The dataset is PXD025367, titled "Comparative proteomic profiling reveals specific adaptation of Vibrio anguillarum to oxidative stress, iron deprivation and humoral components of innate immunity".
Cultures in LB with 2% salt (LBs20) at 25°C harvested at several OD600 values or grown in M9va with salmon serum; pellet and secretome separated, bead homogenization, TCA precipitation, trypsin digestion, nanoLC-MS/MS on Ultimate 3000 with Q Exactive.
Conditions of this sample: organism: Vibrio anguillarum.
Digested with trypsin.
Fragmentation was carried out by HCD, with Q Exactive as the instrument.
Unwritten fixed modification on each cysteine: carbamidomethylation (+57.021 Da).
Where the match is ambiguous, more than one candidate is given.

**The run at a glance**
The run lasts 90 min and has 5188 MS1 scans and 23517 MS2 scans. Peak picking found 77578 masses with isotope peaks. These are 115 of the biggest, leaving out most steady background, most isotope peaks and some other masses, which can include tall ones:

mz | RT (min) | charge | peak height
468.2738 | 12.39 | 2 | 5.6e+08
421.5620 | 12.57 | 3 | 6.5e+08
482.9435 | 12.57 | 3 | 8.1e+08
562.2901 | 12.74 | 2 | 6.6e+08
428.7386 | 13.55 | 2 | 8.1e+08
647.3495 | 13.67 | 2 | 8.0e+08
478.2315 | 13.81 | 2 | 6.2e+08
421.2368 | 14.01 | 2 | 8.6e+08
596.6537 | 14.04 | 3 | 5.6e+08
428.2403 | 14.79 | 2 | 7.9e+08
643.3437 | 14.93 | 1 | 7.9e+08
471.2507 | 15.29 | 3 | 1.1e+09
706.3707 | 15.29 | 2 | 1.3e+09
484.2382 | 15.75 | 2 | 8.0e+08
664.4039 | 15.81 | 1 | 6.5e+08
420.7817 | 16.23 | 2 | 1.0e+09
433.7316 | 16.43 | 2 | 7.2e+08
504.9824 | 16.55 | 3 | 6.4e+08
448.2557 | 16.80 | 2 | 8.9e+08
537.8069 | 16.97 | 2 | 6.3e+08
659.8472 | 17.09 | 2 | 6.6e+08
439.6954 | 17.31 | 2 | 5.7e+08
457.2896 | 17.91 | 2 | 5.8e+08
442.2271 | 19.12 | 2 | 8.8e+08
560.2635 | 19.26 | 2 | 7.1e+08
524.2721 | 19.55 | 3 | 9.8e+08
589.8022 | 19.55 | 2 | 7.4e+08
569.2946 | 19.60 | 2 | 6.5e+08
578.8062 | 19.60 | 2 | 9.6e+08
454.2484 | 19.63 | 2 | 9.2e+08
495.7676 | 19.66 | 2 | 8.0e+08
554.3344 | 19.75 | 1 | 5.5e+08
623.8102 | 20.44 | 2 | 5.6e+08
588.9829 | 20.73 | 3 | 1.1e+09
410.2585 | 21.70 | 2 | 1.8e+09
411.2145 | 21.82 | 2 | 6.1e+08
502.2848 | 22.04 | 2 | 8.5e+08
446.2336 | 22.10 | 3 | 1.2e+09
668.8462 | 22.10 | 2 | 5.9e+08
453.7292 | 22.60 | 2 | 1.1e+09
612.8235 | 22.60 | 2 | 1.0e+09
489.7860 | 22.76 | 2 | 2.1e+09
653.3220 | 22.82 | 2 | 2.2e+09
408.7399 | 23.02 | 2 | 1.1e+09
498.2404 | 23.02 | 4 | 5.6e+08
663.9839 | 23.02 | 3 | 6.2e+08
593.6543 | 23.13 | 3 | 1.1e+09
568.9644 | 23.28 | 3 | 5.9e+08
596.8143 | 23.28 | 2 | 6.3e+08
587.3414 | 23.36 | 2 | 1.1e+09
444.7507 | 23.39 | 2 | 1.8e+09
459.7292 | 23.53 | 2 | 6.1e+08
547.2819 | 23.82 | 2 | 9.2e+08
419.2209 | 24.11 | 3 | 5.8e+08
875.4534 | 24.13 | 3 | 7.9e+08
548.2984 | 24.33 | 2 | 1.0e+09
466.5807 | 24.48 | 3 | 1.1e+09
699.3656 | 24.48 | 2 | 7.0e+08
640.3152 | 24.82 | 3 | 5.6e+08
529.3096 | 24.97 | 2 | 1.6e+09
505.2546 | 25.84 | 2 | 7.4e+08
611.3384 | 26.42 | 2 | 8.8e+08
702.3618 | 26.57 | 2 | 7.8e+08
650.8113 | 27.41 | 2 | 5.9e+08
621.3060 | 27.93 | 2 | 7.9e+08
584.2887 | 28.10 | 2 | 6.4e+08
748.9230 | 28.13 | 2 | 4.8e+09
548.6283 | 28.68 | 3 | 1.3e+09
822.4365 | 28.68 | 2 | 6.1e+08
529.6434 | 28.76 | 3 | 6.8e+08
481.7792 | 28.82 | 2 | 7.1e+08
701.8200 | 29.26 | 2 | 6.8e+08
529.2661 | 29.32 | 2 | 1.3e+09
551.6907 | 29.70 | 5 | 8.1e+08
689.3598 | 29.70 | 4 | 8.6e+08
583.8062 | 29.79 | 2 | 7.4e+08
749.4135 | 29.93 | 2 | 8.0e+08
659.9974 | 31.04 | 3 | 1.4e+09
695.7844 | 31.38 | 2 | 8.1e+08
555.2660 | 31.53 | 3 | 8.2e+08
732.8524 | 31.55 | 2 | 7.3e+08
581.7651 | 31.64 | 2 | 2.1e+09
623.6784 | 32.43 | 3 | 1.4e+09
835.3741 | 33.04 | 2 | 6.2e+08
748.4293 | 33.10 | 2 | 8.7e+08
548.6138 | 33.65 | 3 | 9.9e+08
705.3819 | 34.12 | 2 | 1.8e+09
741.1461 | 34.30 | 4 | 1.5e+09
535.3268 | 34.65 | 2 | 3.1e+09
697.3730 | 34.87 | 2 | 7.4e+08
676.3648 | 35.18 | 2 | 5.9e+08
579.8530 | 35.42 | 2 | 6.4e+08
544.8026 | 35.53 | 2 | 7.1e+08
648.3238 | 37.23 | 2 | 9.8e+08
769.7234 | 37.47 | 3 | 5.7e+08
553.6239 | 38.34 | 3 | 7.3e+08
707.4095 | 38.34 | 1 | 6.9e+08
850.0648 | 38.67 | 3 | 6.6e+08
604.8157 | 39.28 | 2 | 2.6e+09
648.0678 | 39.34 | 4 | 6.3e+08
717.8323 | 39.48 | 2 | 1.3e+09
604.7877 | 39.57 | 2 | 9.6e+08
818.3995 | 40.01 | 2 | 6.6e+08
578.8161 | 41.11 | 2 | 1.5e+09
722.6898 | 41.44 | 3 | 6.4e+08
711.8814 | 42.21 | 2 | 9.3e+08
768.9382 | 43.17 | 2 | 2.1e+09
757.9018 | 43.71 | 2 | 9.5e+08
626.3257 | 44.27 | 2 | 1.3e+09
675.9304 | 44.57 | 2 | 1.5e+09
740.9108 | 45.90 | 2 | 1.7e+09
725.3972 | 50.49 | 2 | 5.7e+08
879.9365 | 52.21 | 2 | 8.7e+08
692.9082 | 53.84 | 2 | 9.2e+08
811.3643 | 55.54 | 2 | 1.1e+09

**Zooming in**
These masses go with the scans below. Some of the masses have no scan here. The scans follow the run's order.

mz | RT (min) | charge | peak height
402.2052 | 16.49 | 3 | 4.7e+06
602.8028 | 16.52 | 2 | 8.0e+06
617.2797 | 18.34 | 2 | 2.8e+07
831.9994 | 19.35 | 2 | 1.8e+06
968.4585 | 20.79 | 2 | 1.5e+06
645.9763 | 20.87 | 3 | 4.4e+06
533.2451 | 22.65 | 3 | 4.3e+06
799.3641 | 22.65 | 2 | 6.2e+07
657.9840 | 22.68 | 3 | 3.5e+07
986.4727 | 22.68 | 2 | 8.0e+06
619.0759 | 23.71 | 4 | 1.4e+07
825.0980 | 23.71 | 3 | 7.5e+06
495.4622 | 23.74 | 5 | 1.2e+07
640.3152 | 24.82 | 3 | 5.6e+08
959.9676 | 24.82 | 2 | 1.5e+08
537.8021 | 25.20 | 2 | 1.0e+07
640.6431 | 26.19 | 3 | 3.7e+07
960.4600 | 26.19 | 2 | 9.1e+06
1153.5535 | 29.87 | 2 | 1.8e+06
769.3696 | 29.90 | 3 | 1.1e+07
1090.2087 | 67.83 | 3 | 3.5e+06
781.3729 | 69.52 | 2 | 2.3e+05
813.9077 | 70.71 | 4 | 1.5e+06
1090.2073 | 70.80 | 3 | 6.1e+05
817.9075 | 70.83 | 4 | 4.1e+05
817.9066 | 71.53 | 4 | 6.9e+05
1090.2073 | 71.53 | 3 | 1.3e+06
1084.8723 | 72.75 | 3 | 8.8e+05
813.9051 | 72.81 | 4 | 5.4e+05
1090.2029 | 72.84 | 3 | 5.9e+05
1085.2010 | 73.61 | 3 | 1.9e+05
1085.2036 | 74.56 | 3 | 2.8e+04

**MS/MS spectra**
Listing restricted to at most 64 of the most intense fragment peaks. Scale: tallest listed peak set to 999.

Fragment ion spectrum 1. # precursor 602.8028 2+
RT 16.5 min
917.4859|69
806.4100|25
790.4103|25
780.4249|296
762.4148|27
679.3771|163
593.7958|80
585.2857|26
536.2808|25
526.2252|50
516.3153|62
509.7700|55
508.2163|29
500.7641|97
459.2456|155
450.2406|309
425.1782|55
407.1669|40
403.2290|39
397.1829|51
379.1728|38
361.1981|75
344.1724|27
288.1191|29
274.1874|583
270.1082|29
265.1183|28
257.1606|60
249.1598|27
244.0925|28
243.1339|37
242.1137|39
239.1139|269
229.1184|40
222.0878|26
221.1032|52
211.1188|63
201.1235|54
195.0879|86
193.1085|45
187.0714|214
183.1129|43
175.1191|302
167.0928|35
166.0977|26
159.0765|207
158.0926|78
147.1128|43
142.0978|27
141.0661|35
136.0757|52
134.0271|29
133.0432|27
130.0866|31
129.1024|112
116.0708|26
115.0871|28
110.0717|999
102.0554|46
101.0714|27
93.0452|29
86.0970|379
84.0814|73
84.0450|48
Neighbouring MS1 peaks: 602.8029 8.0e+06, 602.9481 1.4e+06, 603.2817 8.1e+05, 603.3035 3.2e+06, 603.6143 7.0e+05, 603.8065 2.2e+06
Peptide matches:
1. DATHTYLEVR (99%)
Explained peaks:
* 84.05 = imm. E-H2O
* 86.10 = imm. L/I
* 102.06 = imm. E
* 110.07 = imm. H
* 136.08 = imm. Y
* 158.09 = y1-NH3
* 159.08 = a2
* 175.12 = y1
* 187.07 = b2
* 201.12 = internal EV-CO
* 211.12 = internal TH-CO
* 221.10 = internal TH-H2O
* 229.12 = internal EV
* 239.11 = internal TH
* 243.13 = internal LE
* 257.16 = y2-NH3
* 265.12 = internal TY
* 270.11 = b3-H2O
* 274.19 = y2
* 288.12 = b3
* 397.18 = a4
* 403.23 = y3
* 407.17 = b4-H2O
* 425.18 = b4
* 450.24 = y7-H2O(2+)
* 459.25 = y7(2+)
* 500.76 = y8-H2O(2+)
* 508.22 = b5-H2O
* 509.77 = y8(2+)
* 516.32 = y4
* 526.23 = b5
* 536.28 = y9-H2O(2+)
* 593.80 = precursor-H2O(2+)
* 679.38 = y5
* 762.41 = y6-H2O
* 780.42 = y6
* 917.49 = y7

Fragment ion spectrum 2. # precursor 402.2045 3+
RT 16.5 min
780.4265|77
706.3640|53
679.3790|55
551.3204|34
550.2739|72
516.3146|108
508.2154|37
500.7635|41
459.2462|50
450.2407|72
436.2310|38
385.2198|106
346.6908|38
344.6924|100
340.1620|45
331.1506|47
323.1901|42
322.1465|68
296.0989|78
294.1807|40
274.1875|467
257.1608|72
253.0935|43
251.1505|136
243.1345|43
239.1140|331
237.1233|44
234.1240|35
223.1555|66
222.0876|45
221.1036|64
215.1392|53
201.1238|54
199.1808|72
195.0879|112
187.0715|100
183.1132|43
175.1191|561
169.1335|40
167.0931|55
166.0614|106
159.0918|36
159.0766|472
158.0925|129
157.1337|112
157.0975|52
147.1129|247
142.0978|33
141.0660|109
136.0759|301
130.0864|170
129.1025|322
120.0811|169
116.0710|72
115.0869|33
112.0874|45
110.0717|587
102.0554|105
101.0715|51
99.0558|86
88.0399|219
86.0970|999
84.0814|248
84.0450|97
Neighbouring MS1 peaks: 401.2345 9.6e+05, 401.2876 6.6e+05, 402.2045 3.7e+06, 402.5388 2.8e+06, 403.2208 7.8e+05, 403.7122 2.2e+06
The same neutral mass as scan 1, at another charge and at about the same time. Shared peaks include that scan's b2, y1, y2, y4, y5, y6 and y7(2+).
Peptide matches:
1. DATHTYLEVR (99%)
Explained peaks:
* 84.05 = imm. E-H2O
* 86.10 = imm. L/I
* 88.04 = a1
* 102.06 = imm. E
* 110.07 = imm. H
* 112.09 = imm. R-NH3
* 136.08 = imm. Y
* 158.09 = y1-NH3
* 159.08 = a2
* 175.12 = y1
* 187.07 = b2
* 215.14 = internal LE-CO
* 221.10 = internal TH-H2O
* 239.11 = internal TH
* 243.13 = internal LE
* 257.16 = y2-NH3
* 274.19 = y2
* 340.16 = internal THT
* 385.22 = y3-H2O
* 450.24 = y7-H2O(2+)
* 459.25 = y7(2+)
* 500.76 = y8-H2O(2+)
* 508.22 = b5-H2O
* 516.31 = y4
* 679.38 = y5
* 780.43 = y6

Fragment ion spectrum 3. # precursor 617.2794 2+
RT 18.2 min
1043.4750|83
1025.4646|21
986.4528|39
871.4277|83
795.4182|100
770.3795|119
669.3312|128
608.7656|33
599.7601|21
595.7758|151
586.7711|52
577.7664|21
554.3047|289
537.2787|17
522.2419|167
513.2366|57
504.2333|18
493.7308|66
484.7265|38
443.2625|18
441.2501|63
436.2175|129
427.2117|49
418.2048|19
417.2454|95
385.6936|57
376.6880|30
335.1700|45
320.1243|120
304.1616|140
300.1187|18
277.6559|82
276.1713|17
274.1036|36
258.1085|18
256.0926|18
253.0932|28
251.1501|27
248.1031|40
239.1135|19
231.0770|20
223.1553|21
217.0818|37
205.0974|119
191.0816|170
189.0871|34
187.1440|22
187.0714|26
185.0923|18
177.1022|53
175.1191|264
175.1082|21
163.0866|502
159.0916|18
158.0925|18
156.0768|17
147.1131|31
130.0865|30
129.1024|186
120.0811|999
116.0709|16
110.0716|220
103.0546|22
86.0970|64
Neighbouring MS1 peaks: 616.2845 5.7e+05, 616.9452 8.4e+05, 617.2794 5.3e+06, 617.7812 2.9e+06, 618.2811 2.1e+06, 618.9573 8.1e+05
Peptide matches:
1. (+43.01)-FGDTTDHIER (90%)
Explained peaks:
* 86.10 = imm. L/I
* 110.07 = imm. H
* 120.08 = imm. F
* 158.09 = y1-NH3
* 163.09 = a1
* 175.12 = y1
* 189.09 = internal DT-CO
* 191.08 = b1
* 217.08 = internal DT
* 223.16 = internal HI-CO
* 248.10 = b2
* 251.15 = internal HI
* 253.09 = internal DH
* 256.09 = internal GDT-H2O
* 274.10 = internal GDT
* 304.16 = y2
* 335.17 = y5(2+)
* 376.69 = y6-H2O(2+)
* 385.69 = y6(2+)
* 417.25 = y3
* 427.21 = y7-H2O(2+)
* 436.22 = y7(2+)
* 484.73 = y8-H2O(2+)
* 493.73 = y8(2+)
* 513.24 = y9-H2O(2+)
* 522.24 = y9(2+)
* 537.28 = y4-NH3
* 554.30 = y4
* 608.77 = precursor-NH3(2+)
* 669.33 = y5
* 770.38 = y6
* 871.43 = y7
* 986.45 = y8
* 1025.46 = y9-H2O
* 1043.48 = y9

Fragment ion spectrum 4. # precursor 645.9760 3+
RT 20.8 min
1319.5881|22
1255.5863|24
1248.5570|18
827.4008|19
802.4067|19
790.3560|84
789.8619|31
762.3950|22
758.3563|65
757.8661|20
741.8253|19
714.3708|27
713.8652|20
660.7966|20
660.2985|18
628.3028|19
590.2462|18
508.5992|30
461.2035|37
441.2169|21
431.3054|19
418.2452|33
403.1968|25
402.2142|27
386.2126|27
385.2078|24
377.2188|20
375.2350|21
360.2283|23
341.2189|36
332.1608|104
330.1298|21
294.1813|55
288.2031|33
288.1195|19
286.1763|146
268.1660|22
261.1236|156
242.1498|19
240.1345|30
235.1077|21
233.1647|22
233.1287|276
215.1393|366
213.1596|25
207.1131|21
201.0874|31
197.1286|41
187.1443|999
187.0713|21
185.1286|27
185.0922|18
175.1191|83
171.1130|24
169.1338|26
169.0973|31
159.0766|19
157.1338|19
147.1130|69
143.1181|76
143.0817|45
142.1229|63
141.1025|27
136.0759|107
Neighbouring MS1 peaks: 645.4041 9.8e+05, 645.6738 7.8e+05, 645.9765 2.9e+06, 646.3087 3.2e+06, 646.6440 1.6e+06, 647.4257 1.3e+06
Peptide matches:
1. TLAAPYAEEYKEQ(+0.98)M(+15.99)FK (95%)
Explained peaks:
* 136.08 = imm. Y
* 141.10 = internal AP-CO
* 143.08 = internal AA
* 147.11 = y1
* 157.13 = internal LA-CO
* 169.10 = internal AP
* 185.13 = internal LA
* 187.14 = a2
* 197.13 = b2-H2O
* 201.09 = internal AE
* 207.11 = internal YA-CO
* 215.14 = b2
* 233.13 = internal PY-CO
* 235.11 = internal YA
* 240.13 = internal AAP
* 261.12 = internal PY
* 268.17 = b3-H2O
* 286.18 = b3
* 294.18 = y2
* 330.13 = internal AEE
* 332.16 = internal APY
* 377.22 = y3-CH4SO
* 403.20 = internal AAPY
* 441.22 = y3
* 461.20 = internal PYAE
* 590.25 = internal PYAEE
* 660.30 = y10(2+)
* 660.80 = y10(2+) iso1
* 741.83 = y11(2+)
* 758.36 = y12-CH4SO(2+)
* 790.36 = y12(2+)
* 827.40 = y6
* 1248.56 = y9
* 1255.59 = y10-CH4SO
* 1319.59 = y10

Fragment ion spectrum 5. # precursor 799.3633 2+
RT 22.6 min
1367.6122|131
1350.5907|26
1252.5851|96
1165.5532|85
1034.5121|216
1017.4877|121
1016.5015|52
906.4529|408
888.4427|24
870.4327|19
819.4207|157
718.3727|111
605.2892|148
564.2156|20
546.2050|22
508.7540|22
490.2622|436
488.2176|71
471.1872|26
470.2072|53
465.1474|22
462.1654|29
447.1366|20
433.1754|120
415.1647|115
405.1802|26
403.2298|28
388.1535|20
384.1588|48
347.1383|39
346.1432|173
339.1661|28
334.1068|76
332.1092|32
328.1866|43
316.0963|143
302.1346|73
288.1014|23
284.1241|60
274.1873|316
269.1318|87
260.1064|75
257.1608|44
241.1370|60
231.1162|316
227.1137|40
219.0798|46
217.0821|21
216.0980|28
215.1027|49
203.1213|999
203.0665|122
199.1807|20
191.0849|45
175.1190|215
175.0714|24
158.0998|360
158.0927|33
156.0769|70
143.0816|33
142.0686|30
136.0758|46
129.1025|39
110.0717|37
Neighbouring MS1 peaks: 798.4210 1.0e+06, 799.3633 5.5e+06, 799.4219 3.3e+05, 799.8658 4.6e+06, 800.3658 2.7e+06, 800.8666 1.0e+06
Peptide matches:
1. MVDSMQSTLDSEVR (99%)
Explained peaks:
* 158.09 = y1-NH3
* 175.07 = internal DS-CO
* 175.12 = y1
* 191.08 = internal SM-CO
* 203.07 = internal DS
* 203.12 = a2
* 215.10 = internal VD
* 216.10 = internal QS
* 217.08 = internal SE
* 219.08 = internal SM
* 231.12 = b2
* 257.16 = y2-NH3
* 260.11 = internal MQ
* 274.19 = y2
* 284.12 = internal VDS-H2O
* 302.13 = internal VDS
* 316.10 = internal DSM-H2O
* 332.11 = internal DSE
* 334.11 = internal DSM
* 346.14 = b3
* 347.14 = internal SMQ
* 403.23 = y3
* 405.18 = a4
* 415.16 = b4-H2O
* 433.18 = b4
* 462.17 = internal DSMQ
* 490.26 = y4
* 508.75 = y9-H2O(2+)
* 546.21 = b5-H2O
* 564.22 = b5
* 605.29 = y5
* 718.37 = y6
* 819.42 = y7
* 888.44 = y8-H2O
* 906.45 = y8
* 1016.50 = y9-H2O
* 1017.49 = y9-NH3
* 1034.51 = y9
* 1165.55 = y10
* 1252.59 = y11
* 1350.59 = y12-NH3
* 1367.61 = y12

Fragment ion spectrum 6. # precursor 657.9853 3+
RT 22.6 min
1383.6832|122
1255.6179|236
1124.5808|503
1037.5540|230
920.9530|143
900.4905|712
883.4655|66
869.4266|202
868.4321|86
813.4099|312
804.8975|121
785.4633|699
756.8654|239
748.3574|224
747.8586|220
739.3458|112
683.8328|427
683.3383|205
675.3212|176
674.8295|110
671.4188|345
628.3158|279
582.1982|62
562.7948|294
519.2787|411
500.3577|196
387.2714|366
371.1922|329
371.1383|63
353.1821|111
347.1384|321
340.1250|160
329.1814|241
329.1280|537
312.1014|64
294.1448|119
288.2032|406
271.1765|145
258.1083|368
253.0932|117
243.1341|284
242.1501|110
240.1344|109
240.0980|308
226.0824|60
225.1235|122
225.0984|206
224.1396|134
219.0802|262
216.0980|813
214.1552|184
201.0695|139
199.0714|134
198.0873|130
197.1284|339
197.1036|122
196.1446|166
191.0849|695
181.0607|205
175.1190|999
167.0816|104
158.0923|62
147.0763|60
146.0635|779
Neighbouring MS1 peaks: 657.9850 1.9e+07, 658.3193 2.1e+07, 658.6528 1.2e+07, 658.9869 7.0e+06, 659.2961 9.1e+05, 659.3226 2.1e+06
Peptide matches:
1. MSQLEQMSHDNGNLVLR (99%)
Explained peaks:
* 158.09 = y1-NH3
* 175.12 = y1
* 191.08 = a2
* 197.10 = internal SH-CO
* 198.09 = internal SQ-H2O
* 201.07 = b2-H2O
* 214.16 = internal QL-CO
* 216.10 = internal SQ
* 219.08 = b2
* 225.10 = internal SH
* 225.12 = internal LE-H2O
* 240.10 = internal EQ-H2O
* 242.15 = internal QL
* 243.13 = internal LE
* 253.09 = internal HD
* 258.11 = internal EQ
* 271.18 = y2-NH3
* 288.20 = y2
* 329.13 = b3-H2O
* 329.18 = internal SQL
* 340.13 = internal SHD
* 347.14 = b3
* 353.18 = internal QLE-H2O
* 371.19 = internal QLE
* 387.27 = y3
* 500.36 = y4
* 519.28 = y9(2+)
* 562.79 = y10(2+)
* 628.32 = y11(2+)
* 671.42 = y6
* 683.34 = y12-H2O(2+)
* 683.83 = y12-NH3(2+)
* 747.86 = y13-H2O(2+)
* 748.36 = y13-NH3(2+)
* 756.87 = y13(2+)
* 785.46 = y7
* 804.90 = y14-NH3(2+)
* 813.41 = y14(2+)
* 868.43 = y15-H2O(2+)
* 883.47 = y8-NH3
* 900.49 = y8
* 920.95 = y16(2+)
* 1037.55 = y9
* 1124.58 = y10
* 1255.62 = y11
* 1383.68 = y12

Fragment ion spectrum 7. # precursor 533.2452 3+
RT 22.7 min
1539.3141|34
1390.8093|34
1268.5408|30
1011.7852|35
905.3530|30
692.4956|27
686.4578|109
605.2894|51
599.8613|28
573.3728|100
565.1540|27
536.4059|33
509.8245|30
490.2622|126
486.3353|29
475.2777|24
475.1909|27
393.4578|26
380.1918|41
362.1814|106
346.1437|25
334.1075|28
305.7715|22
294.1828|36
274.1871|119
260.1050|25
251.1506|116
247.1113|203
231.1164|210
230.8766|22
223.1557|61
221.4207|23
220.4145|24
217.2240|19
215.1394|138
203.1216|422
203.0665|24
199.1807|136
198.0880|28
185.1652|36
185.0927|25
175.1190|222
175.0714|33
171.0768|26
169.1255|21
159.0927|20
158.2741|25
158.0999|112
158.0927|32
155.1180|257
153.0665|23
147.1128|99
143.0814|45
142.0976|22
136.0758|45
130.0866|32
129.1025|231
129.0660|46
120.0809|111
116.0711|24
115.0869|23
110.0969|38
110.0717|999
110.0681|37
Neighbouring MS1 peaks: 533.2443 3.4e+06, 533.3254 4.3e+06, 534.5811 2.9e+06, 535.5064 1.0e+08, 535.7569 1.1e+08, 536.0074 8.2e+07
The same neutral mass as scan 5, in a different charge state and at about the same time. Recurring here: scan 5's b2, b3, y1, y2, y4 and y5.
Peptide matches:
1. MVDSMQSTLDSEVR (85%)
Explained peaks:
* 158.09 = y1-NH3
* 175.12 = y1
* 203.12 = a2
* 231.12 = b2
* 274.19 = y2
* 334.11 = internal DSM
* 346.14 = b3
* 490.26 = y4
* 605.29 = y5

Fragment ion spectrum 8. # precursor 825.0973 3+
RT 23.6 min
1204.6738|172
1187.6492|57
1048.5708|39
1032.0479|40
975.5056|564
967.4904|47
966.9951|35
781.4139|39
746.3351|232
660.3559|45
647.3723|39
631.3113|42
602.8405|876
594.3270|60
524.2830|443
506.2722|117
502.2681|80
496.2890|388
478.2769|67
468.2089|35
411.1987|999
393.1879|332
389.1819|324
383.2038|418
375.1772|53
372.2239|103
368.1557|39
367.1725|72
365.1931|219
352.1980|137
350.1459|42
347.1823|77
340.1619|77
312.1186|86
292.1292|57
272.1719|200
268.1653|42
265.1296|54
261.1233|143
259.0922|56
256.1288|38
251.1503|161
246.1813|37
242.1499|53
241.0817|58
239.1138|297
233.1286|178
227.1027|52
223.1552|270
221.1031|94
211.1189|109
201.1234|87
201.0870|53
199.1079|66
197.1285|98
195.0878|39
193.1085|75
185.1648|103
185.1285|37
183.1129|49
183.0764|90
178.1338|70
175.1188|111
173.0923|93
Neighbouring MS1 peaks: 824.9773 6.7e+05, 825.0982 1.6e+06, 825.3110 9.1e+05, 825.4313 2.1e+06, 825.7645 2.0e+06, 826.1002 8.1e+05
Peptide matches:
1. ATTHIPYQLEDPVACLHVRPR (90%)
Explained peaks:
* 173.09 = b2
* 175.12 = y1
* 197.13 = internal PV
* 211.12 = internal TH-CO
* 221.10 = internal TH-H2O
* 223.16 = internal HI-CO
* 233.13 = internal PY-CO
* 239.11 = internal TH
* 242.15 = internal QL
* 251.15 = internal HI
* 256.13 = b3-H2O
* 261.12 = internal PY
* 268.17 = internal PVA
* 272.17 = y2
* 292.13 = internal YQ
* 340.16 = internal TTH
* 352.20 = internal THI
* 383.20 = a4
* 389.18 = internal PYQ
* 393.19 = b4-H2O
* 411.20 = b4
* 496.29 = a5
* 502.27 = internal IPYQ
* 506.27 = b5-H2O
* 524.28 = b5
* 594.33 = y10-NH3(2+)
* 602.84 = y10(2+)
* 631.31 = internal PYQLE
* 647.37 = y5-NH3
* 660.36 = y11(2+)
* 746.34 = internal PYQLED
* 781.41 = y13(2+)
* 967.00 = y16-NH3(2+)
* 967.49 = y16-NH3(2+) iso1
* 975.51 = y16(2+)
* 1032.05 = y17(2+)
* 1187.65 = y10-NH3
* 1204.67 = y10

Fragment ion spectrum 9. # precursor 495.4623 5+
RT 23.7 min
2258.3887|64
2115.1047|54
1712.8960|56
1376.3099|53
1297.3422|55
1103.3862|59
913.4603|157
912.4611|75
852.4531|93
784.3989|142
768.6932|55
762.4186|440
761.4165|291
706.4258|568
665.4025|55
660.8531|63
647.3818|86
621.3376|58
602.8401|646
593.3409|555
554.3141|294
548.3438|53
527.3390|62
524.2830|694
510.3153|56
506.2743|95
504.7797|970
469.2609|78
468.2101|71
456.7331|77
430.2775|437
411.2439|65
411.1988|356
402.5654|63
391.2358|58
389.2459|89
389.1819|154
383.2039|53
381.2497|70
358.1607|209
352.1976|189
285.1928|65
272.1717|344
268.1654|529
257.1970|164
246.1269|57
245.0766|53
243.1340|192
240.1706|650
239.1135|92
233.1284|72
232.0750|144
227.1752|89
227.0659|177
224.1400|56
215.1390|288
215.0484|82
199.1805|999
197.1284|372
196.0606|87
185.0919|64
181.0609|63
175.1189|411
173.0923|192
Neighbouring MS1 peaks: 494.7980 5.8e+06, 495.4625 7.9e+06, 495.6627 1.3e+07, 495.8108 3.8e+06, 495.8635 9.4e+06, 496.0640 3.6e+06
The same neutral mass as scan 8, at another charge and at about the same time. The peaks in common include that scan's b2, b4, b5, y1, y2 and y10(2+).
Peptide matches:
1. ATTHIPYQLEDPVACLHVRPR (99%)
Explained peaks:
* 173.09 = b2
* 175.12 = y1
* 268.17 = internal PVA
* 272.17 = y2
* 352.20 = internal THI
* 358.16 = internal LED
* 383.20 = a4
* 389.18 = internal PYQ
* 389.25 = y6(2+)
* 411.20 = b4
* 411.24 = y3-NH3
* 456.73 = b8(2+)
* 469.26 = y7(2+)
* 504.78 = y8(2+)
* 506.27 = b5-H2O
* 510.32 = y4-NH3
* 524.28 = b5
* 527.34 = y4
* 554.31 = y9(2+)
* 593.34 = a6
* 602.84 = y10(2+)
* 621.34 = b6
* 784.40 = b7
* 912.46 = b8

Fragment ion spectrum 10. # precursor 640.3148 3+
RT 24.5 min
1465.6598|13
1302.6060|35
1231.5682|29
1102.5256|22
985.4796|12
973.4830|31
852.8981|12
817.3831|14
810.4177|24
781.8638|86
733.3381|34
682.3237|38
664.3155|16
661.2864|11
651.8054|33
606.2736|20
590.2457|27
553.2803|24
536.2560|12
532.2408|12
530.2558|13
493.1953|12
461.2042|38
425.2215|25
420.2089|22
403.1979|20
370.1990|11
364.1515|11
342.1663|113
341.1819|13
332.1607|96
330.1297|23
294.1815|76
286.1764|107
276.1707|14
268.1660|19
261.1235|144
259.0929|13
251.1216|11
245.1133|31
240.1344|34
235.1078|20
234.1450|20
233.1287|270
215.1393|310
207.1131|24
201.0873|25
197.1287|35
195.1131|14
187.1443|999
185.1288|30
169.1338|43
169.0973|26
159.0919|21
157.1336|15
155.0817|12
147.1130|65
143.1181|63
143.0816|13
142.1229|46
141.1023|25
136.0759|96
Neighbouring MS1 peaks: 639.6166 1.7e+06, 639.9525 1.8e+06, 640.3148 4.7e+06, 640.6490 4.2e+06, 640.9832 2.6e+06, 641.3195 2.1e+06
Relative to scan 4, this peptide measures about 16.98 Da lighter. Recurring here: that scan's b2, b3, y1 and y2. Shifted by that mass, divided by the ion's charge: that scan's y6 to 810.42, y9 to 1231.57, y10 to 1302.61, y10(2+) to 651.81, y11(2+) to 733.34.
Peptide matches:
1. TLAAPYAEEYKEQMFK (99%)
Explained peaks:
* 136.08 = imm. Y
* 141.10 = internal AP-CO
* 143.08 = internal AA
* 147.11 = y1
* 157.13 = internal LA-CO
* 169.10 = internal AP
* 185.13 = internal LA
* 187.14 = a2
* 197.13 = b2-H2O
* 201.09 = internal AE
* 207.11 = internal YA-CO
* 215.14 = b2
* 233.13 = internal PY-CO
* 235.11 = internal YA
* 240.13 = internal AAP
* 259.09 = internal EE
* 261.12 = internal PY
* 268.17 = b3-H2O
* 276.17 = y2-H2O
* 286.18 = b3
* 294.18 = y2
* 330.13 = internal AEE
* 332.16 = internal APY
* 364.15 = internal YAE
* 403.20 = internal AAPY
* 425.22 = y3
* 461.20 = internal PYAE
* 493.20 = internal YAEE
* 536.26 = y4-NH3
* 553.28 = y4
* 590.25 = internal PYAEE
* 651.81 = y10(2+)
* 664.32 = y5-H2O
* 682.32 = y5
* 733.34 = y11(2+)
* 781.86 = y12(2+)
* 810.42 = y6
* 817.38 = y13(2+)
* 852.90 = y14(2+)
* 973.48 = y7
* 1102.53 = y8
* 1231.57 = y9
* 1302.61 = y10
* 1465.66 = y11

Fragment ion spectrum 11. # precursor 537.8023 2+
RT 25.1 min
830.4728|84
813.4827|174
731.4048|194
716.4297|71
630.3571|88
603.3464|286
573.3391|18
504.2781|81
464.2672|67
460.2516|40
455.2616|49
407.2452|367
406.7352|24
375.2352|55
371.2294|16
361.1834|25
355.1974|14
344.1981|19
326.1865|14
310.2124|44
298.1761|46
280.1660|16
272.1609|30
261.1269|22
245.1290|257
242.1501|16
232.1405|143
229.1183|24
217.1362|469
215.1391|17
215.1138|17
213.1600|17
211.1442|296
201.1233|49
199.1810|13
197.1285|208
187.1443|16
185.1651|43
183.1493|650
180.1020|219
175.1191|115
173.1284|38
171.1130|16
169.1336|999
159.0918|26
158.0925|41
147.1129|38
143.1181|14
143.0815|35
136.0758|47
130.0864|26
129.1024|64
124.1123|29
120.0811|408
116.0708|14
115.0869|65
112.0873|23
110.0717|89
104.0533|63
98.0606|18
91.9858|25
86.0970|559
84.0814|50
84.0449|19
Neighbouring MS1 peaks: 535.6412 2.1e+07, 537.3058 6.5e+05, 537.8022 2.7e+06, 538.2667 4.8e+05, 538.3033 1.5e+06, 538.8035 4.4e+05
Peptide matches:
1. FPVTGLVEGR (99%)
Explained peaks:
* 84.04 = imm. E-H2O
* 86.10 = imm. L/I
* 112.09 = imm. R-NH3
* 120.08 = imm. F
* 158.09 = y1-NH3
* 175.12 = y1
* 215.11 = y2-NH3
* 217.14 = a2
* 232.14 = y2
* 245.13 = b2
* 272.16 = internal TGL
* 280.17 = internal PVT-H2O
* 298.18 = internal PVT
* 326.19 = b3-H2O
* 344.20 = b3
* 355.20 = internal PVTG
* 361.18 = y3
* 371.23 = internal VTGL
* 406.74 = y8-H2O(2+)
* 455.26 = y9-H2O(2+)
* 460.25 = y4
* 464.27 = y9(2+)
* 573.34 = y5
* 630.36 = y6
* 731.40 = y7
* 830.47 = y8

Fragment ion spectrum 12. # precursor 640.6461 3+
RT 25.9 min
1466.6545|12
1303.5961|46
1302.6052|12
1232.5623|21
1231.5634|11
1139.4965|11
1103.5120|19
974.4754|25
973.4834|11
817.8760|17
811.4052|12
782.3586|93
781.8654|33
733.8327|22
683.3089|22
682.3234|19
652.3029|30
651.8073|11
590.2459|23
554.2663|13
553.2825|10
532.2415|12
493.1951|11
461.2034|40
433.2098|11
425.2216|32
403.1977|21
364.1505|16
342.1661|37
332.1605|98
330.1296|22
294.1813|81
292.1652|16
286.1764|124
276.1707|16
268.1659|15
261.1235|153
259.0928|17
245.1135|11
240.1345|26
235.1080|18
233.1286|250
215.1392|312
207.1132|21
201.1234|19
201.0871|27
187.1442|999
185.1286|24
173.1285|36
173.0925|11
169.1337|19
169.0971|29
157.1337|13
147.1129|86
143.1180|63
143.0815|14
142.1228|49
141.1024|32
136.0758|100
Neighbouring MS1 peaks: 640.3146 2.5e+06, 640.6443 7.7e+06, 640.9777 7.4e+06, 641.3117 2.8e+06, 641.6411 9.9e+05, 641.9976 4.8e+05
Against scan 10, the neutral mass is about 0.99 Da heavier. Shared peaks include that scan's b2, b3, y1, y2 and y3. Shifted by that mass: that scan's y4 to 554.27, y5 to 683.31, y6 to 811.41, y7 to 974.48, y8 to 1103.51.
Peptide matches:
1. TLAAPYAEEYKEQ(+0.98)MFK (95%)
Explained peaks:
* 136.08 = imm. Y
* 141.10 = internal AP-CO
* 143.08 = internal AA
* 147.11 = y1
* 157.13 = internal LA-CO
* 169.10 = internal AP
* 173.09 = internal AE-CO
* 185.13 = internal LA
* 187.14 = a2
* 201.09 = internal AE
* 207.11 = internal YA-CO
* 215.14 = b2
* 233.13 = internal PY-CO
* 235.11 = internal YA
* 240.13 = internal AAP
* 259.09 = internal EE
* 261.12 = internal PY
* 268.17 = b3-H2O
* 276.17 = y2-H2O
* 286.18 = b3
* 292.17 = internal YK
* 294.18 = y2
* 330.13 = internal AEE
* 332.16 = internal APY
* 364.15 = internal YAE
* 403.20 = internal AAPY
* 425.22 = y3
* 461.20 = internal PYAE
* 493.20 = internal YAEE
* 554.27 = y4
* 590.25 = internal PYAEE
* 652.30 = y10(2+)
* 683.31 = y5
* 733.83 = y11(2+)
* 782.36 = y12(2+)
* 811.41 = y6
* 817.88 = y13(2+)
* 974.48 = y7
* 1103.51 = y8
* 1232.56 = y9
* 1303.60 = y10
* 1466.65 = y11

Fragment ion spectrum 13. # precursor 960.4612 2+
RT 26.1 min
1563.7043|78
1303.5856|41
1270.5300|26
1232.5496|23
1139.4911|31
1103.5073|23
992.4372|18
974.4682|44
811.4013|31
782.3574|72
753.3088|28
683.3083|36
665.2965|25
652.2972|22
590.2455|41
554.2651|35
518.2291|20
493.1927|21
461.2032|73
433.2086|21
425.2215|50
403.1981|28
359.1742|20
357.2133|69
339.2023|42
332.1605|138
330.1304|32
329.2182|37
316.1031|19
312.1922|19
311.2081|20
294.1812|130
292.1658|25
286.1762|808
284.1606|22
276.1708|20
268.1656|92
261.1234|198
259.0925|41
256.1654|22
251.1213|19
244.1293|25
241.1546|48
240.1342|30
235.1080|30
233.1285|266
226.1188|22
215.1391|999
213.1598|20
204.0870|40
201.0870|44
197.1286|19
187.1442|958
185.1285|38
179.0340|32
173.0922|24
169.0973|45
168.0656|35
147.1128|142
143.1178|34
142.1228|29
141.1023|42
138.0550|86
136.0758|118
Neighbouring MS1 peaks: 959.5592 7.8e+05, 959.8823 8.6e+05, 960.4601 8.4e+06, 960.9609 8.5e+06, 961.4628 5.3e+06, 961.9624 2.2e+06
The same neutral mass as scan 12, at another charge and at about the same time. Shared peaks include that scan's y5, y6, y7, y8, y9, y10, y10(2+) and y12(2+).
Peptide matches:
1. TLAAPYAEEYKEQ(+0.98)MFK (99%)
Explained peaks:
* 136.08 = imm. Y
* 141.10 = internal AP-CO
* 147.11 = y1
* 169.10 = internal AP
* 173.09 = internal AE-CO
* 185.13 = internal LA
* 187.14 = a2
* 197.13 = b2-H2O
* 201.09 = internal AE
* 215.14 = b2
* 233.13 = internal PY-CO
* 235.11 = internal YA
* 240.13 = internal AAP
* 256.17 = internal LAA
* 259.09 = internal EE
* 261.12 = internal PY
* 268.17 = b3-H2O
* 276.17 = y2-H2O
* 286.18 = b3
* 292.17 = internal YK
* 294.18 = y2
* 329.22 = a4
* 330.13 = internal AEE
* 332.16 = internal APY
* 339.20 = b4-H2O
* 357.21 = b4
* 403.20 = internal AAPY
* 425.22 = y3
* 461.20 = internal PYAE
* 493.19 = internal YAEE
* 518.23 = internal KEQ(+0.98)M
* 554.27 = y4
* 590.25 = internal PYAEE
* 652.30 = y10(2+)
* 665.30 = y5-H2O
* 683.31 = y5
* 753.31 = internal PYAEEY
* 782.36 = y12(2+)
* 811.40 = y6
* 974.47 = y7
* 1103.51 = y8
* 1232.55 = y9
* 1303.59 = y10
* 1563.70 = y12

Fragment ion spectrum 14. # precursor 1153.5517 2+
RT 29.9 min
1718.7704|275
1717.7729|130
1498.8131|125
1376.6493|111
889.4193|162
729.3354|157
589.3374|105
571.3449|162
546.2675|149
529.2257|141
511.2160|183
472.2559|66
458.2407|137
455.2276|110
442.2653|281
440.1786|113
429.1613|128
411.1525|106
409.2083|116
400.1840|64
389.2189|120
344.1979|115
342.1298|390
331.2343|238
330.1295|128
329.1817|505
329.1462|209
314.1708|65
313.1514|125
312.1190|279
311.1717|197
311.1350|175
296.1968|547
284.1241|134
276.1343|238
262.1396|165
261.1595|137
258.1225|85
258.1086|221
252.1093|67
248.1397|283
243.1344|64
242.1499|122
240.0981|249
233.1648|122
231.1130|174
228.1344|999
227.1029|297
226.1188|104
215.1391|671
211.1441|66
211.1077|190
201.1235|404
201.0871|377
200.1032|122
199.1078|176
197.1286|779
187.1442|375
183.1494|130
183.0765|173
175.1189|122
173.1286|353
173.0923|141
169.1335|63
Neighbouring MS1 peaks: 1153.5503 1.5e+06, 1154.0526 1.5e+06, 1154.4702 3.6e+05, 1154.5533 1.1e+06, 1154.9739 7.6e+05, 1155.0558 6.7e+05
Peptide matches:
1. ITVQFPEDSVSDVTQNHFDK (90%)
Explained peaks:
* 187.14 = a2
* 197.13 = b2-H2O
* 215.14 = b2
* 262.14 = y2
* 296.20 = b3-H2O
* 311.17 = internal TVQ-H2O
* 329.18 = internal TVQ
* 342.13 = internal PED
* 409.21 = y3
* 429.16 = internal PEDS
* 442.27 = b4
* 472.26 = internal VQFP
* 546.27 = y4
* 589.34 = b5
* 889.42 = y7
* 1376.65 = y12
* 1717.77 = y15

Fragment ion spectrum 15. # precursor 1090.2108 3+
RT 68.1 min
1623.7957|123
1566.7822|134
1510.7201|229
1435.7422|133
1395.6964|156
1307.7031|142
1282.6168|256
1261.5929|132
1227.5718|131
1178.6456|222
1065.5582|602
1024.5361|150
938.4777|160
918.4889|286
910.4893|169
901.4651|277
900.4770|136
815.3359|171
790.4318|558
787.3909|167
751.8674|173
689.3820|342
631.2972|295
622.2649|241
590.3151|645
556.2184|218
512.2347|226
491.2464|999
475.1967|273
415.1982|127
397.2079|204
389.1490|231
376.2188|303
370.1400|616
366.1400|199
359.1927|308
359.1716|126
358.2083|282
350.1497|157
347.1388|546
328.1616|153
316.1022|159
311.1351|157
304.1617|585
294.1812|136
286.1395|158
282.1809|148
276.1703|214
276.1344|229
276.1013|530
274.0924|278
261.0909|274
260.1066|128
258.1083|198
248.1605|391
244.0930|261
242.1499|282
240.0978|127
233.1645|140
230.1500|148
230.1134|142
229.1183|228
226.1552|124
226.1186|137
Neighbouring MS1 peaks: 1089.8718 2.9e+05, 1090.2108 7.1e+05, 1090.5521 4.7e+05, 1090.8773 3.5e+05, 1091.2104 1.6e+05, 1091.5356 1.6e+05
Peptide matches:
1. M(+15.99)QAQFKPLADDLQAQMEQLFQTVVDQTK at M+1 (90%)
Explained peaks:
* 226.16 = internal KP
* 229.12 = internal DL
* 230.11 = internal QT
* 230.15 = y2-H2O
* 240.10 = internal EQ-H2O
* 242.15 = internal LQ
* 244.09 = internal DQ
* 248.16 = y2
* 258.11 = internal EQ
* 260.11 = internal QM
* 261.09 = internal ME
* 276.10 = b2
* 276.13 = internal QF
* 276.17 = internal FK
* 282.18 = internal PLA
* 328.16 = internal QAQ
* 347.14 = b3
* 358.21 = y3-H2O
* 359.19 = y3-NH3
* 376.22 = y3
* 389.15 = internal QME
* 397.21 = internal PLAD
* 475.20 = b4
* 491.25 = y4
* 512.23 = internal PLADD
* 590.32 = y5
* 622.26 = b5
* 631.30 = b11(2+)
* 689.38 = y6
* 751.87 = b13(2+)
* 787.39 = b14(2+)
* 790.43 = y7
* 900.48 = y8-H2O
* 901.47 = y8-NH3
* 918.49 = y8
* 1065.56 = y9
* 1178.65 = y10
* 1261.59 = b11
* 1435.74 = y12
* 1510.72 = b26(2+)
* 1566.78 = y13

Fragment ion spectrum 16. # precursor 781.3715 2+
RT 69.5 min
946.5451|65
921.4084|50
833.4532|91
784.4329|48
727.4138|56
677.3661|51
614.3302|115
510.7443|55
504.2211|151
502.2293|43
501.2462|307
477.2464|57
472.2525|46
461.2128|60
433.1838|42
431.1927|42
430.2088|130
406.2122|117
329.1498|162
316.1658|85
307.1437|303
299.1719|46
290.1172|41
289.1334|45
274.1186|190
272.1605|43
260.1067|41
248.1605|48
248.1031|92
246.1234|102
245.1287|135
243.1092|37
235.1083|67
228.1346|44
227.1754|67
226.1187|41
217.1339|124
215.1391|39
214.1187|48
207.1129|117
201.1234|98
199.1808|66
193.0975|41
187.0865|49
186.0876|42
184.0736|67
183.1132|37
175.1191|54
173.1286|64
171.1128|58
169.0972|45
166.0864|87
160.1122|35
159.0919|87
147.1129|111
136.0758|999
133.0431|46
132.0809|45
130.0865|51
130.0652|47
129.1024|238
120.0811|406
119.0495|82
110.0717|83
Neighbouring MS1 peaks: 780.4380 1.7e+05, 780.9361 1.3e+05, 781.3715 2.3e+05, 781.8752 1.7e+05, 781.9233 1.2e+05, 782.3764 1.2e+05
Peptide matches:
1. SWLNAADYVAAAYF (75%)
Explained peaks:
* 120.08 = imm. F
* 136.08 = imm. Y
* 159.09 = imm. W
* 166.09 = y1
* 214.12 = internal AAA
* 246.12 = a2
* 274.12 = b2
* 299.17 = internal LNA
* 329.15 = y2
* 501.25 = b4
* 921.41 = b8

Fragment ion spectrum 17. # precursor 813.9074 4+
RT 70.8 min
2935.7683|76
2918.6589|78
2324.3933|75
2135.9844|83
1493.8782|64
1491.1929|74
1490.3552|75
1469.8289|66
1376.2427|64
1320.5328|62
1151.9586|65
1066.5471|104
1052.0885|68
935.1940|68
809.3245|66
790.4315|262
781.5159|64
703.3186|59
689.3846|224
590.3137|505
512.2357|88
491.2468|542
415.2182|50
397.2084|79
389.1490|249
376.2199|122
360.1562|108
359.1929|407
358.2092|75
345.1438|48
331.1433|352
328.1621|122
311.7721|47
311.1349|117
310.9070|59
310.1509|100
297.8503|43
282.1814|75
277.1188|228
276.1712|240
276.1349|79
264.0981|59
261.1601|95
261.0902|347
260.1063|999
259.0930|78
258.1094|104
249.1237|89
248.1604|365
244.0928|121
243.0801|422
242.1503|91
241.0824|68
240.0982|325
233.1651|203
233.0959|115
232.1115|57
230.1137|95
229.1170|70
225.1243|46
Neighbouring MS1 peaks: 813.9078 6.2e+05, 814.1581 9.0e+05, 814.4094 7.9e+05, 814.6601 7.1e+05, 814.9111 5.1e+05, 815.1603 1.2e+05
Peptide matches:
1. MQAQFKPLADDLQAQMEQLFQTVVDQTK at M+1 (75%)
2. MEAQFKPLADDLQAQMEQLFQTVVDQTK (15%)
Different peptides fit this precursor.
Explained peaks, assuming the first:
* 229.12 = internal DL
* 230.11 = internal QT
* 232.11 = a2
* 233.10 = internal ME-CO
* 233.17 = internal LF-CO
* 240.10 = internal EQ-H2O
* 242.15 = internal LQ
* 243.08 = b2-NH3
* 244.09 = internal DQ
* 248.16 = y2
* 258.11 = internal EQ
* 260.11 = b2
* 261.09 = internal ME
* 261.16 = internal LF
* 276.13 = internal QF
* 276.17 = internal FK
* 282.18 = internal PLA
* 328.16 = internal QAQ
* 331.14 = b3
* 358.21 = y3-H2O
* 359.19 = y3-NH3
* 376.22 = y3
* 389.15 = internal QME
* 397.21 = internal PLAD
* 415.22 = internal TVVD
* 491.25 = y4
* 512.24 = internal PLADD
* 590.31 = y5
* 689.38 = y6
* 790.43 = y7

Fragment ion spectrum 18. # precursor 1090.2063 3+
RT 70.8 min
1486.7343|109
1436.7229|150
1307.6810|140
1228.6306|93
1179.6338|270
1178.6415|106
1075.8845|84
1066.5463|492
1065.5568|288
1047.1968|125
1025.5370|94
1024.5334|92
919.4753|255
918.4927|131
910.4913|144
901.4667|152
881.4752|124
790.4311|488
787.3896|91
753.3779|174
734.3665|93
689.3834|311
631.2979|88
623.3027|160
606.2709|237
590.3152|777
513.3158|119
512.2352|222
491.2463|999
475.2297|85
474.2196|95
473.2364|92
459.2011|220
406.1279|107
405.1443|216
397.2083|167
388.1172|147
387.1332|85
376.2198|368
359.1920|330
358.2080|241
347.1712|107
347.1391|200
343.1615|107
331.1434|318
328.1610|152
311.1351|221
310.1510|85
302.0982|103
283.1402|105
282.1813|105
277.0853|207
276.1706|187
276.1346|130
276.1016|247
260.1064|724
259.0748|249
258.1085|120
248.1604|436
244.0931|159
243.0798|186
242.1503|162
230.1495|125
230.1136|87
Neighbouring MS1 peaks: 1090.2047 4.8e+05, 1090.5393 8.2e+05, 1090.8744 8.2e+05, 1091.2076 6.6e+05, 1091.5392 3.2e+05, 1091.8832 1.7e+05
Peptide matches:
1. MQAQFKPLADDLQAQM(+15.99)EQLFQTVVDQTK at M+1 (90%)
Explained peaks:
* 230.11 = internal QT
* 230.15 = y2-H2O
* 242.15 = internal LQ
* 243.08 = b2-NH3
* 244.09 = internal DQ
* 248.16 = y2
* 258.11 = internal EQ
* 259.07 = internal M(+15.99)E-H2O
* 260.11 = b2
* 276.10 = internal QM(+15.99)
* 276.13 = internal QF
* 276.17 = internal FK
* 277.09 = internal M(+15.99)E
* 282.18 = internal PLA
* 302.10 = internal ADD
* 328.16 = internal QAQ
* 331.14 = b3
* 343.16 = internal VDQ
* 347.14 = internal AQM(+15.99)
* 347.17 = internal AQF
* 358.21 = y3-H2O
* 359.19 = y3-NH3
* 376.22 = y3
* 387.13 = internal QM(+15.99)E-H2O
* 397.21 = internal PLAD
* 405.14 = internal QM(+15.99)E
* 459.20 = b4
* 473.24 = y4-H2O
* 474.22 = y4-NH3
* 475.23 = internal QAQF
* 491.25 = y4
* 512.24 = internal PLADD
* 590.32 = y5
* 606.27 = b5
* 623.30 = b11(2+)
* 689.38 = y6
* 734.37 = b6
* 790.43 = y7
* 901.47 = y8-NH3
* 918.49 = y8
* 1065.56 = y9
* 1178.64 = y10
* 1486.73 = b13

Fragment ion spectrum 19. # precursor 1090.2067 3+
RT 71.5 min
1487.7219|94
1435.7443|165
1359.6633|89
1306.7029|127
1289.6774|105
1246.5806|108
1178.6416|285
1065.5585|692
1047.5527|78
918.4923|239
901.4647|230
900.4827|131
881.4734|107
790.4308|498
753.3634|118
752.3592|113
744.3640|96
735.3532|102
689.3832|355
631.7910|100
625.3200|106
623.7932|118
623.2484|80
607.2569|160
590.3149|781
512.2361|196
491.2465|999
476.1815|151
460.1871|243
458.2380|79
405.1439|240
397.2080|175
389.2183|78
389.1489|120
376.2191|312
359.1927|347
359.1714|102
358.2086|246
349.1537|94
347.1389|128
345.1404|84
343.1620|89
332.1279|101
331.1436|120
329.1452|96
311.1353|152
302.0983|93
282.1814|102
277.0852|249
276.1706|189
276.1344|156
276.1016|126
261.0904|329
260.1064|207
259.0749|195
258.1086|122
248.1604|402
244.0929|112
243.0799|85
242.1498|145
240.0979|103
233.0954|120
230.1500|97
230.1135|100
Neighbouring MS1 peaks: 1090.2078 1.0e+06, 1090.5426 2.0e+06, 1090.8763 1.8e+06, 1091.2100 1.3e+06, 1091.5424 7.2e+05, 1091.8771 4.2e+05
Peptide matches:
1. MEAQFKPLADDLQAQM(+15.99)EQLFQTVVDQTK (99%)
Explained peaks:
* 230.11 = internal QT
* 230.15 = y2-H2O
* 233.10 = a2
* 240.10 = internal EQ-H2O
* 242.15 = internal LQ
* 243.08 = b2-H2O
* 244.09 = internal DQ
* 248.16 = y2
* 258.11 = internal EQ
* 259.07 = internal M(+15.99)E-H2O
* 261.09 = b2
* 276.10 = internal QM(+15.99)
* 276.13 = internal QF
* 276.17 = internal FK
* 277.09 = internal M(+15.99)E
* 282.18 = internal PLA
* 302.10 = internal ADD
* 311.14 = internal EAQ-H2O
* 329.15 = internal EAQ
* 332.13 = b3
* 343.16 = internal VDQ
* 345.14 = internal DQT
* 347.14 = internal AQM(+15.99)
* 358.21 = y3-H2O
* 359.17 = b6-H2O(2+)
* 359.19 = y3-NH3
* 376.22 = y3
* 389.22 = internal QLF
* 397.21 = internal PLAD
* 405.14 = internal QM(+15.99)E
* 460.19 = b4
* 476.18 = internal AQM(+15.99)E
* 491.25 = y4
* 512.24 = internal PLADD
* 590.31 = y5
* 607.26 = b5
* 623.79 = b11(2+)
* 625.32 = internal PLADDL
* 689.38 = y6
* 735.35 = b6
* 744.36 = b13(2+)
* 790.43 = y7
* 900.48 = y8-H2O
* 901.46 = y8-NH3
* 918.49 = y8
* 1047.55 = y9-H2O
* 1065.56 = y9
* 1178.64 = y10
* 1246.58 = b11
* 1289.68 = y11-NH3
* 1306.70 = y11
* 1359.66 = b12
* 1435.74 = y12
* 1487.72 = b13

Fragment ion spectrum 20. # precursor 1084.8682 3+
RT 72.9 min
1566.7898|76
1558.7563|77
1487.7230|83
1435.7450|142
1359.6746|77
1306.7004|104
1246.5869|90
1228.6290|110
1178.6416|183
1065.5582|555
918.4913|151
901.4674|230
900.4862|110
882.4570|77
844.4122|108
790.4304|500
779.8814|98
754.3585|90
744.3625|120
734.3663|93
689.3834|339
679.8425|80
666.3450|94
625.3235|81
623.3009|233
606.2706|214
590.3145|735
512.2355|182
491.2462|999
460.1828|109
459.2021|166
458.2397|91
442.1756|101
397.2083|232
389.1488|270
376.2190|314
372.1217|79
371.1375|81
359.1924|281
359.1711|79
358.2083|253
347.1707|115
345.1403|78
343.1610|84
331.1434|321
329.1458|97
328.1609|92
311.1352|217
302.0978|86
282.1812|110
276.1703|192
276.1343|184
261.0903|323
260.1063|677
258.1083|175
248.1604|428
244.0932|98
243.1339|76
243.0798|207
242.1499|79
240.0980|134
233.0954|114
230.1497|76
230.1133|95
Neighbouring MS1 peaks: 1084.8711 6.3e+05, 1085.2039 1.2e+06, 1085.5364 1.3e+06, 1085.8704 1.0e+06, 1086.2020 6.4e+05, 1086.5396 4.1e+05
Against scan 19, this peptide measures about 16.02 Da lighter. The peaks in common include that scan's y5, y6, y7, y8, y9, y10, y11 and y12.
Peptide matches:
1. MEAQFKPLADDLQAQMEQLFQTVVDQTK (85%)
2. MEQAFKPLADDLQAQMEQLFQTVVDQTK (10%)
Two adjacent residues could be the other way round.
Explained peaks, assuming the first:
* 230.11 = internal QT
* 230.15 = y2-H2O
* 233.10 = a2
* 240.10 = internal EQ-H2O
* 242.15 = internal LQ
* 243.08 = b2-H2O
* 244.09 = internal DQ
* 248.16 = y2
* 258.11 = internal EQ
* 260.11 = internal QM
* 261.09 = b2
* 276.13 = internal QF
* 276.17 = internal FK
* 282.18 = internal PLA
* 302.10 = internal ADD
* 311.14 = internal EAQ-H2O
* 328.16 = internal QAQ
* 329.15 = internal EAQ
* 331.14 = internal AQM
* 343.16 = internal VDQ
* 345.14 = internal DQT
* 347.17 = internal AQF
* 358.21 = y3-H2O
* 359.17 = b6-H2O(2+)
* 359.19 = y3-NH3
* 371.14 = internal QME-H2O
* 376.22 = y3
* 389.15 = internal QME
* 397.21 = internal PLAD
* 442.18 = b4-H2O
* 459.20 = internal QAQM
* 460.18 = b4
* 491.25 = y4
* 512.24 = internal PLADD
* 590.31 = y5
* 625.32 = internal PLADDL
* 689.38 = y6
* 744.36 = b13(2+)
* 779.88 = b14(2+)
* 790.43 = y7
* 900.49 = y8-H2O
* 901.47 = y8-NH3
* 918.49 = y8
* 1065.56 = y9
* 1178.64 = y10
* 1246.59 = b11
* 1306.70 = y11
* 1435.75 = y12
* 1487.72 = b13
* 1558.76 = b14
* 1566.79 = y13

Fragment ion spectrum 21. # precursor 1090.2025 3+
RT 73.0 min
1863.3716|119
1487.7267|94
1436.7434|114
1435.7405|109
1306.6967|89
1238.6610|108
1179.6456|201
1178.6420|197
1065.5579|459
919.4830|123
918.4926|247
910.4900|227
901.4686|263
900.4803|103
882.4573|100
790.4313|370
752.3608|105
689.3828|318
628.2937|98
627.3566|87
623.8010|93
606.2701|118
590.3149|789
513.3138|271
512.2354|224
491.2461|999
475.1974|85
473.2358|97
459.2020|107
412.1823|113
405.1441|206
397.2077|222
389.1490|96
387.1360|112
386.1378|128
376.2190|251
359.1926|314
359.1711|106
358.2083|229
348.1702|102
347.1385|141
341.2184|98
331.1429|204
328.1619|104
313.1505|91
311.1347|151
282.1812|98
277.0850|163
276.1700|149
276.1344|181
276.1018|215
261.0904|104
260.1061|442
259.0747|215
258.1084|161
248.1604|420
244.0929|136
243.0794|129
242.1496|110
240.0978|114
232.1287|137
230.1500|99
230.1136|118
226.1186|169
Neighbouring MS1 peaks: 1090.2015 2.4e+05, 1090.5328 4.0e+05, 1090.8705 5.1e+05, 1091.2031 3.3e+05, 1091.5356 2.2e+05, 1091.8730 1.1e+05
Peptide matches:
1. MQAQFKPLADDLQAQM(+15.99)EQLFQTVVDQTK at M+1 (80%)
2. MEAQFKPLADDLQAQM(+15.99)EQLFQTVVDQTK (5%)
Different peptides fit this precursor.
Explained peaks, assuming the first:
* 230.11 = internal QT
* 230.15 = y2-H2O
* 240.10 = internal EQ-H2O
* 242.15 = internal LQ
* 243.08 = b2-NH3
* 244.09 = internal DQ
* 248.16 = y2
* 258.11 = internal EQ
* 259.07 = internal M(+15.99)E-H2O
* 260.11 = b2
* 276.10 = internal QM(+15.99)
* 276.13 = internal QF
* 276.17 = internal FK
* 277.09 = internal M(+15.99)E
* 282.18 = internal PLA
* 328.16 = internal QAQ
* 331.14 = b3
* 347.14 = internal AQM(+15.99)
* 358.21 = y3-H2O
* 359.17 = b6-NH3(2+)
* 359.19 = y3-NH3
* 376.22 = y3
* 387.14 = internal QM(+15.99)E-H2O
* 397.21 = internal PLAD
* 405.14 = internal QM(+15.99)E
* 459.20 = b4
* 473.24 = y4-H2O
* 475.20 = internal QAQM(+15.99)
* 491.25 = y4
* 512.24 = internal PLADD
* 590.31 = y5
* 606.27 = b5
* 689.38 = y6
* 790.43 = y7
* 900.48 = y8-H2O
* 901.47 = y8-NH3
* 918.49 = y8
* 1065.56 = y9
* 1178.64 = y10
* 1179.65 = y10 iso1
* 1306.70 = y11
* 1435.74 = y12
* 1436.74 = y12 iso1

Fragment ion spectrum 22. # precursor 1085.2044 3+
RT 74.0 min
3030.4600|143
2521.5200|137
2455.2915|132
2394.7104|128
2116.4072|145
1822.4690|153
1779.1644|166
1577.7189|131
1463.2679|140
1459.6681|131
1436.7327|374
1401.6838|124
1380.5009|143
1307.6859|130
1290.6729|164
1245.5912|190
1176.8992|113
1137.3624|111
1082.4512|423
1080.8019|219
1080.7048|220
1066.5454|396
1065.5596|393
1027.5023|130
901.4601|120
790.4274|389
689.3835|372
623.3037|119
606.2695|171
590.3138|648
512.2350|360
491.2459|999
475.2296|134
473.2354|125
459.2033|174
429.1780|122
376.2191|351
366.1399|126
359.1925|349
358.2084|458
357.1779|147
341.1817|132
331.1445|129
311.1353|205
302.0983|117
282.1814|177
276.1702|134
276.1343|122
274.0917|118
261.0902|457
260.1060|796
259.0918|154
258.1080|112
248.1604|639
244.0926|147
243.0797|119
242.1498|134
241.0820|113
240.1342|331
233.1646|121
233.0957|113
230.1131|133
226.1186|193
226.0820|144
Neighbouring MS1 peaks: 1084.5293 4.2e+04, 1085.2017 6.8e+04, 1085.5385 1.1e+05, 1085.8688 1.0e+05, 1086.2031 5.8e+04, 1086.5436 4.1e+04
Peptide matches:
1. MEAQFKPLADDLQAQMEQLFQ(+0.98)TVVDQTK (50%)
2. MEAQFKPLADDLQAQMEQ(+0.98)LFQTVVDQTK (35%)
These differ only in where the modification sits.
Explained peaks, assuming the first:
* 230.11 = internal QT
* 233.10 = a2
* 242.15 = internal LQ
* 243.08 = b2-H2O
* 244.09 = internal DQ
* 248.16 = y2
* 258.11 = internal EQ
* 260.11 = internal QM
* 261.09 = b2
* 276.13 = internal QF
* 276.17 = internal FK
* 282.18 = internal PLA
* 302.10 = internal ADD
* 331.14 = internal AQM
* 357.18 = internal DLQ
* 358.21 = y3-H2O
* 359.19 = y3-NH3
* 376.22 = y3
* 459.20 = internal QAQM
* 473.24 = y4-H2O
* 491.25 = y4
* 512.24 = internal PLADD
* 590.31 = y5
* 689.38 = y6
* 790.43 = y7
* 901.46 = y8-H2O
* 1066.55 = y9
* 1307.69 = y11
* 1436.73 = y12

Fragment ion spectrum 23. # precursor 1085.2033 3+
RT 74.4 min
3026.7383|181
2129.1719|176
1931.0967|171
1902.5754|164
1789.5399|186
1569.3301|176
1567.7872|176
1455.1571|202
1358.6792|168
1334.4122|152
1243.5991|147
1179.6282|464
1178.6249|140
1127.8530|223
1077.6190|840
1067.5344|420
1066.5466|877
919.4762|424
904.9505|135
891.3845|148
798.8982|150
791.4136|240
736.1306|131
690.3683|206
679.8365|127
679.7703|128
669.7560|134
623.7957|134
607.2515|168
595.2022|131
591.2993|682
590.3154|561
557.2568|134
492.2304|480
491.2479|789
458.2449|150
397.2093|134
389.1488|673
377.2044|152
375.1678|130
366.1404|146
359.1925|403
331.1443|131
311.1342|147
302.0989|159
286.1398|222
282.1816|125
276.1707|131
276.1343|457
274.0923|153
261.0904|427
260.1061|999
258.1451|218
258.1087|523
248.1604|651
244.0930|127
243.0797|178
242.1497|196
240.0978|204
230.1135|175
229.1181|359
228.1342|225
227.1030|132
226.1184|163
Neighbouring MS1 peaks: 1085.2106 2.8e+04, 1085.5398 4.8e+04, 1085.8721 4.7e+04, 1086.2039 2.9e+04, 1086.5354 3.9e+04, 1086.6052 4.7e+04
Against scan 20, this peptide measures about 1.01 Da heavier. The peaks in common include that scan's b2 and y2. Moved by the same mass: that scan's y8 to 919.48, y9 to 1066.55, y10 to 1179.63, y13 to 1567.79.
Peptide matches:
1. MEAQFKPLADDLQAQMEQLFQTVVDQ(+0.98)TK (90%)
Explained peaks:
* 243.08 = b2-H2O
* 248.16 = y2
* 261.09 = b2
* 282.18 = internal PLA
* 302.10 = internal ADD
* 331.14 = internal AQM
* 359.19 = y3-H2O
* 377.20 = y3
* 389.15 = internal QME
* 397.21 = internal PLAD
* 492.23 = y4
* 590.32 = y10(2+)
* 591.30 = y5
* 607.25 = b5
* 623.80 = b11(2+)
* 690.37 = y6
* 791.41 = y7
* 919.48 = y8
* 1066.55 = y9
* 1179.63 = y10
* 1567.79 = y13

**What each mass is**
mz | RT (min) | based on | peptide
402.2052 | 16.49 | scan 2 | DATHTYLEVR
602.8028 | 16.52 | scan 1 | DATHTYLEVR
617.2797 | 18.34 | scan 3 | (+43.01)-FGDTTDHIER
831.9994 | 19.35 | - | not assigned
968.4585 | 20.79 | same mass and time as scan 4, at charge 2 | TLAAPYAEEYKEQ(+0.98)M(+15.99)FK
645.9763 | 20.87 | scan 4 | TLAAPYAEEYKEQ(+0.98)M(+15.99)FK
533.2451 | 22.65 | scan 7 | MVDSMQSTLDSEVR
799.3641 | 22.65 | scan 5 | MVDSMQSTLDSEVR
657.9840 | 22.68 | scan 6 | MSQLEQMSHDNGNLVLR
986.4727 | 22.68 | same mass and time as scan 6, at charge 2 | MSQLEQMSHDNGNLVLR
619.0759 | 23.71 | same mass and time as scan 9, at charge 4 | ATTHIPYQLEDPVACLHVRPR
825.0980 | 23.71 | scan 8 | ATTHIPYQLEDPVACLHVRPR
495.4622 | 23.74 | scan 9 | ATTHIPYQLEDPVACLHVRPR
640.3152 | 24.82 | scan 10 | TLAAPYAEEYKEQMFK
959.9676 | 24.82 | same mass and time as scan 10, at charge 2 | TLAAPYAEEYKEQMFK
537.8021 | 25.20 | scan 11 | FPVTGLVEGR
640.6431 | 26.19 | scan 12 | TLAAPYAEEYKEQ(+0.98)MFK
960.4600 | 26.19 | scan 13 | TLAAPYAEEYKEQ(+0.98)MFK
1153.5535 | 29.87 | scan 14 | ITVQFPEDSVSDVTQNHFDK
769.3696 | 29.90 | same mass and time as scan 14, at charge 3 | ITVQFPEDSVSDVTQNHFDK
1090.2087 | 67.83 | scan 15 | M(+15.99)QAQFKPLADDLQAQMEQLFQTVVDQTK at M+1
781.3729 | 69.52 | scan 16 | SWLNAADYVAAAYF (uncertain)
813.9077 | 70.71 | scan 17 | MQAQFKPLADDLQAQMEQLFQTVVDQTK at M+1 (uncertain)
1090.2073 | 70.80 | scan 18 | MQAQFKPLADDLQAQM(+15.99)EQLFQTVVDQTK at M+1
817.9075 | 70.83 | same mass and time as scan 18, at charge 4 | MQAQFKPLADDLQAQM(+15.99)EQLFQTVVDQTK at M+1
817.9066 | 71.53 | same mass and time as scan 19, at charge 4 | MEAQFKPLADDLQAQM(+15.99)EQLFQTVVDQTK
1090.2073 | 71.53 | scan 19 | MEAQFKPLADDLQAQM(+15.99)EQLFQTVVDQTK
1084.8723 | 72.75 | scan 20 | MEAQFKPLADDLQAQMEQLFQTVVDQTK
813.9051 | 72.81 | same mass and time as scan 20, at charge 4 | MEAQFKPLADDLQAQMEQLFQTVVDQTK
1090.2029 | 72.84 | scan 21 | MQAQFKPLADDLQAQM(+15.99)EQLFQTVVDQTK at M+1 (uncertain)
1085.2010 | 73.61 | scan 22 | MEAQFKPLADDLQAQMEQLFQ(+0.98)TVVDQTK (site uncertain)
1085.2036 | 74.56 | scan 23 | MEAQFKPLADDLQAQMEQLFQTVVDQ(+0.98)TK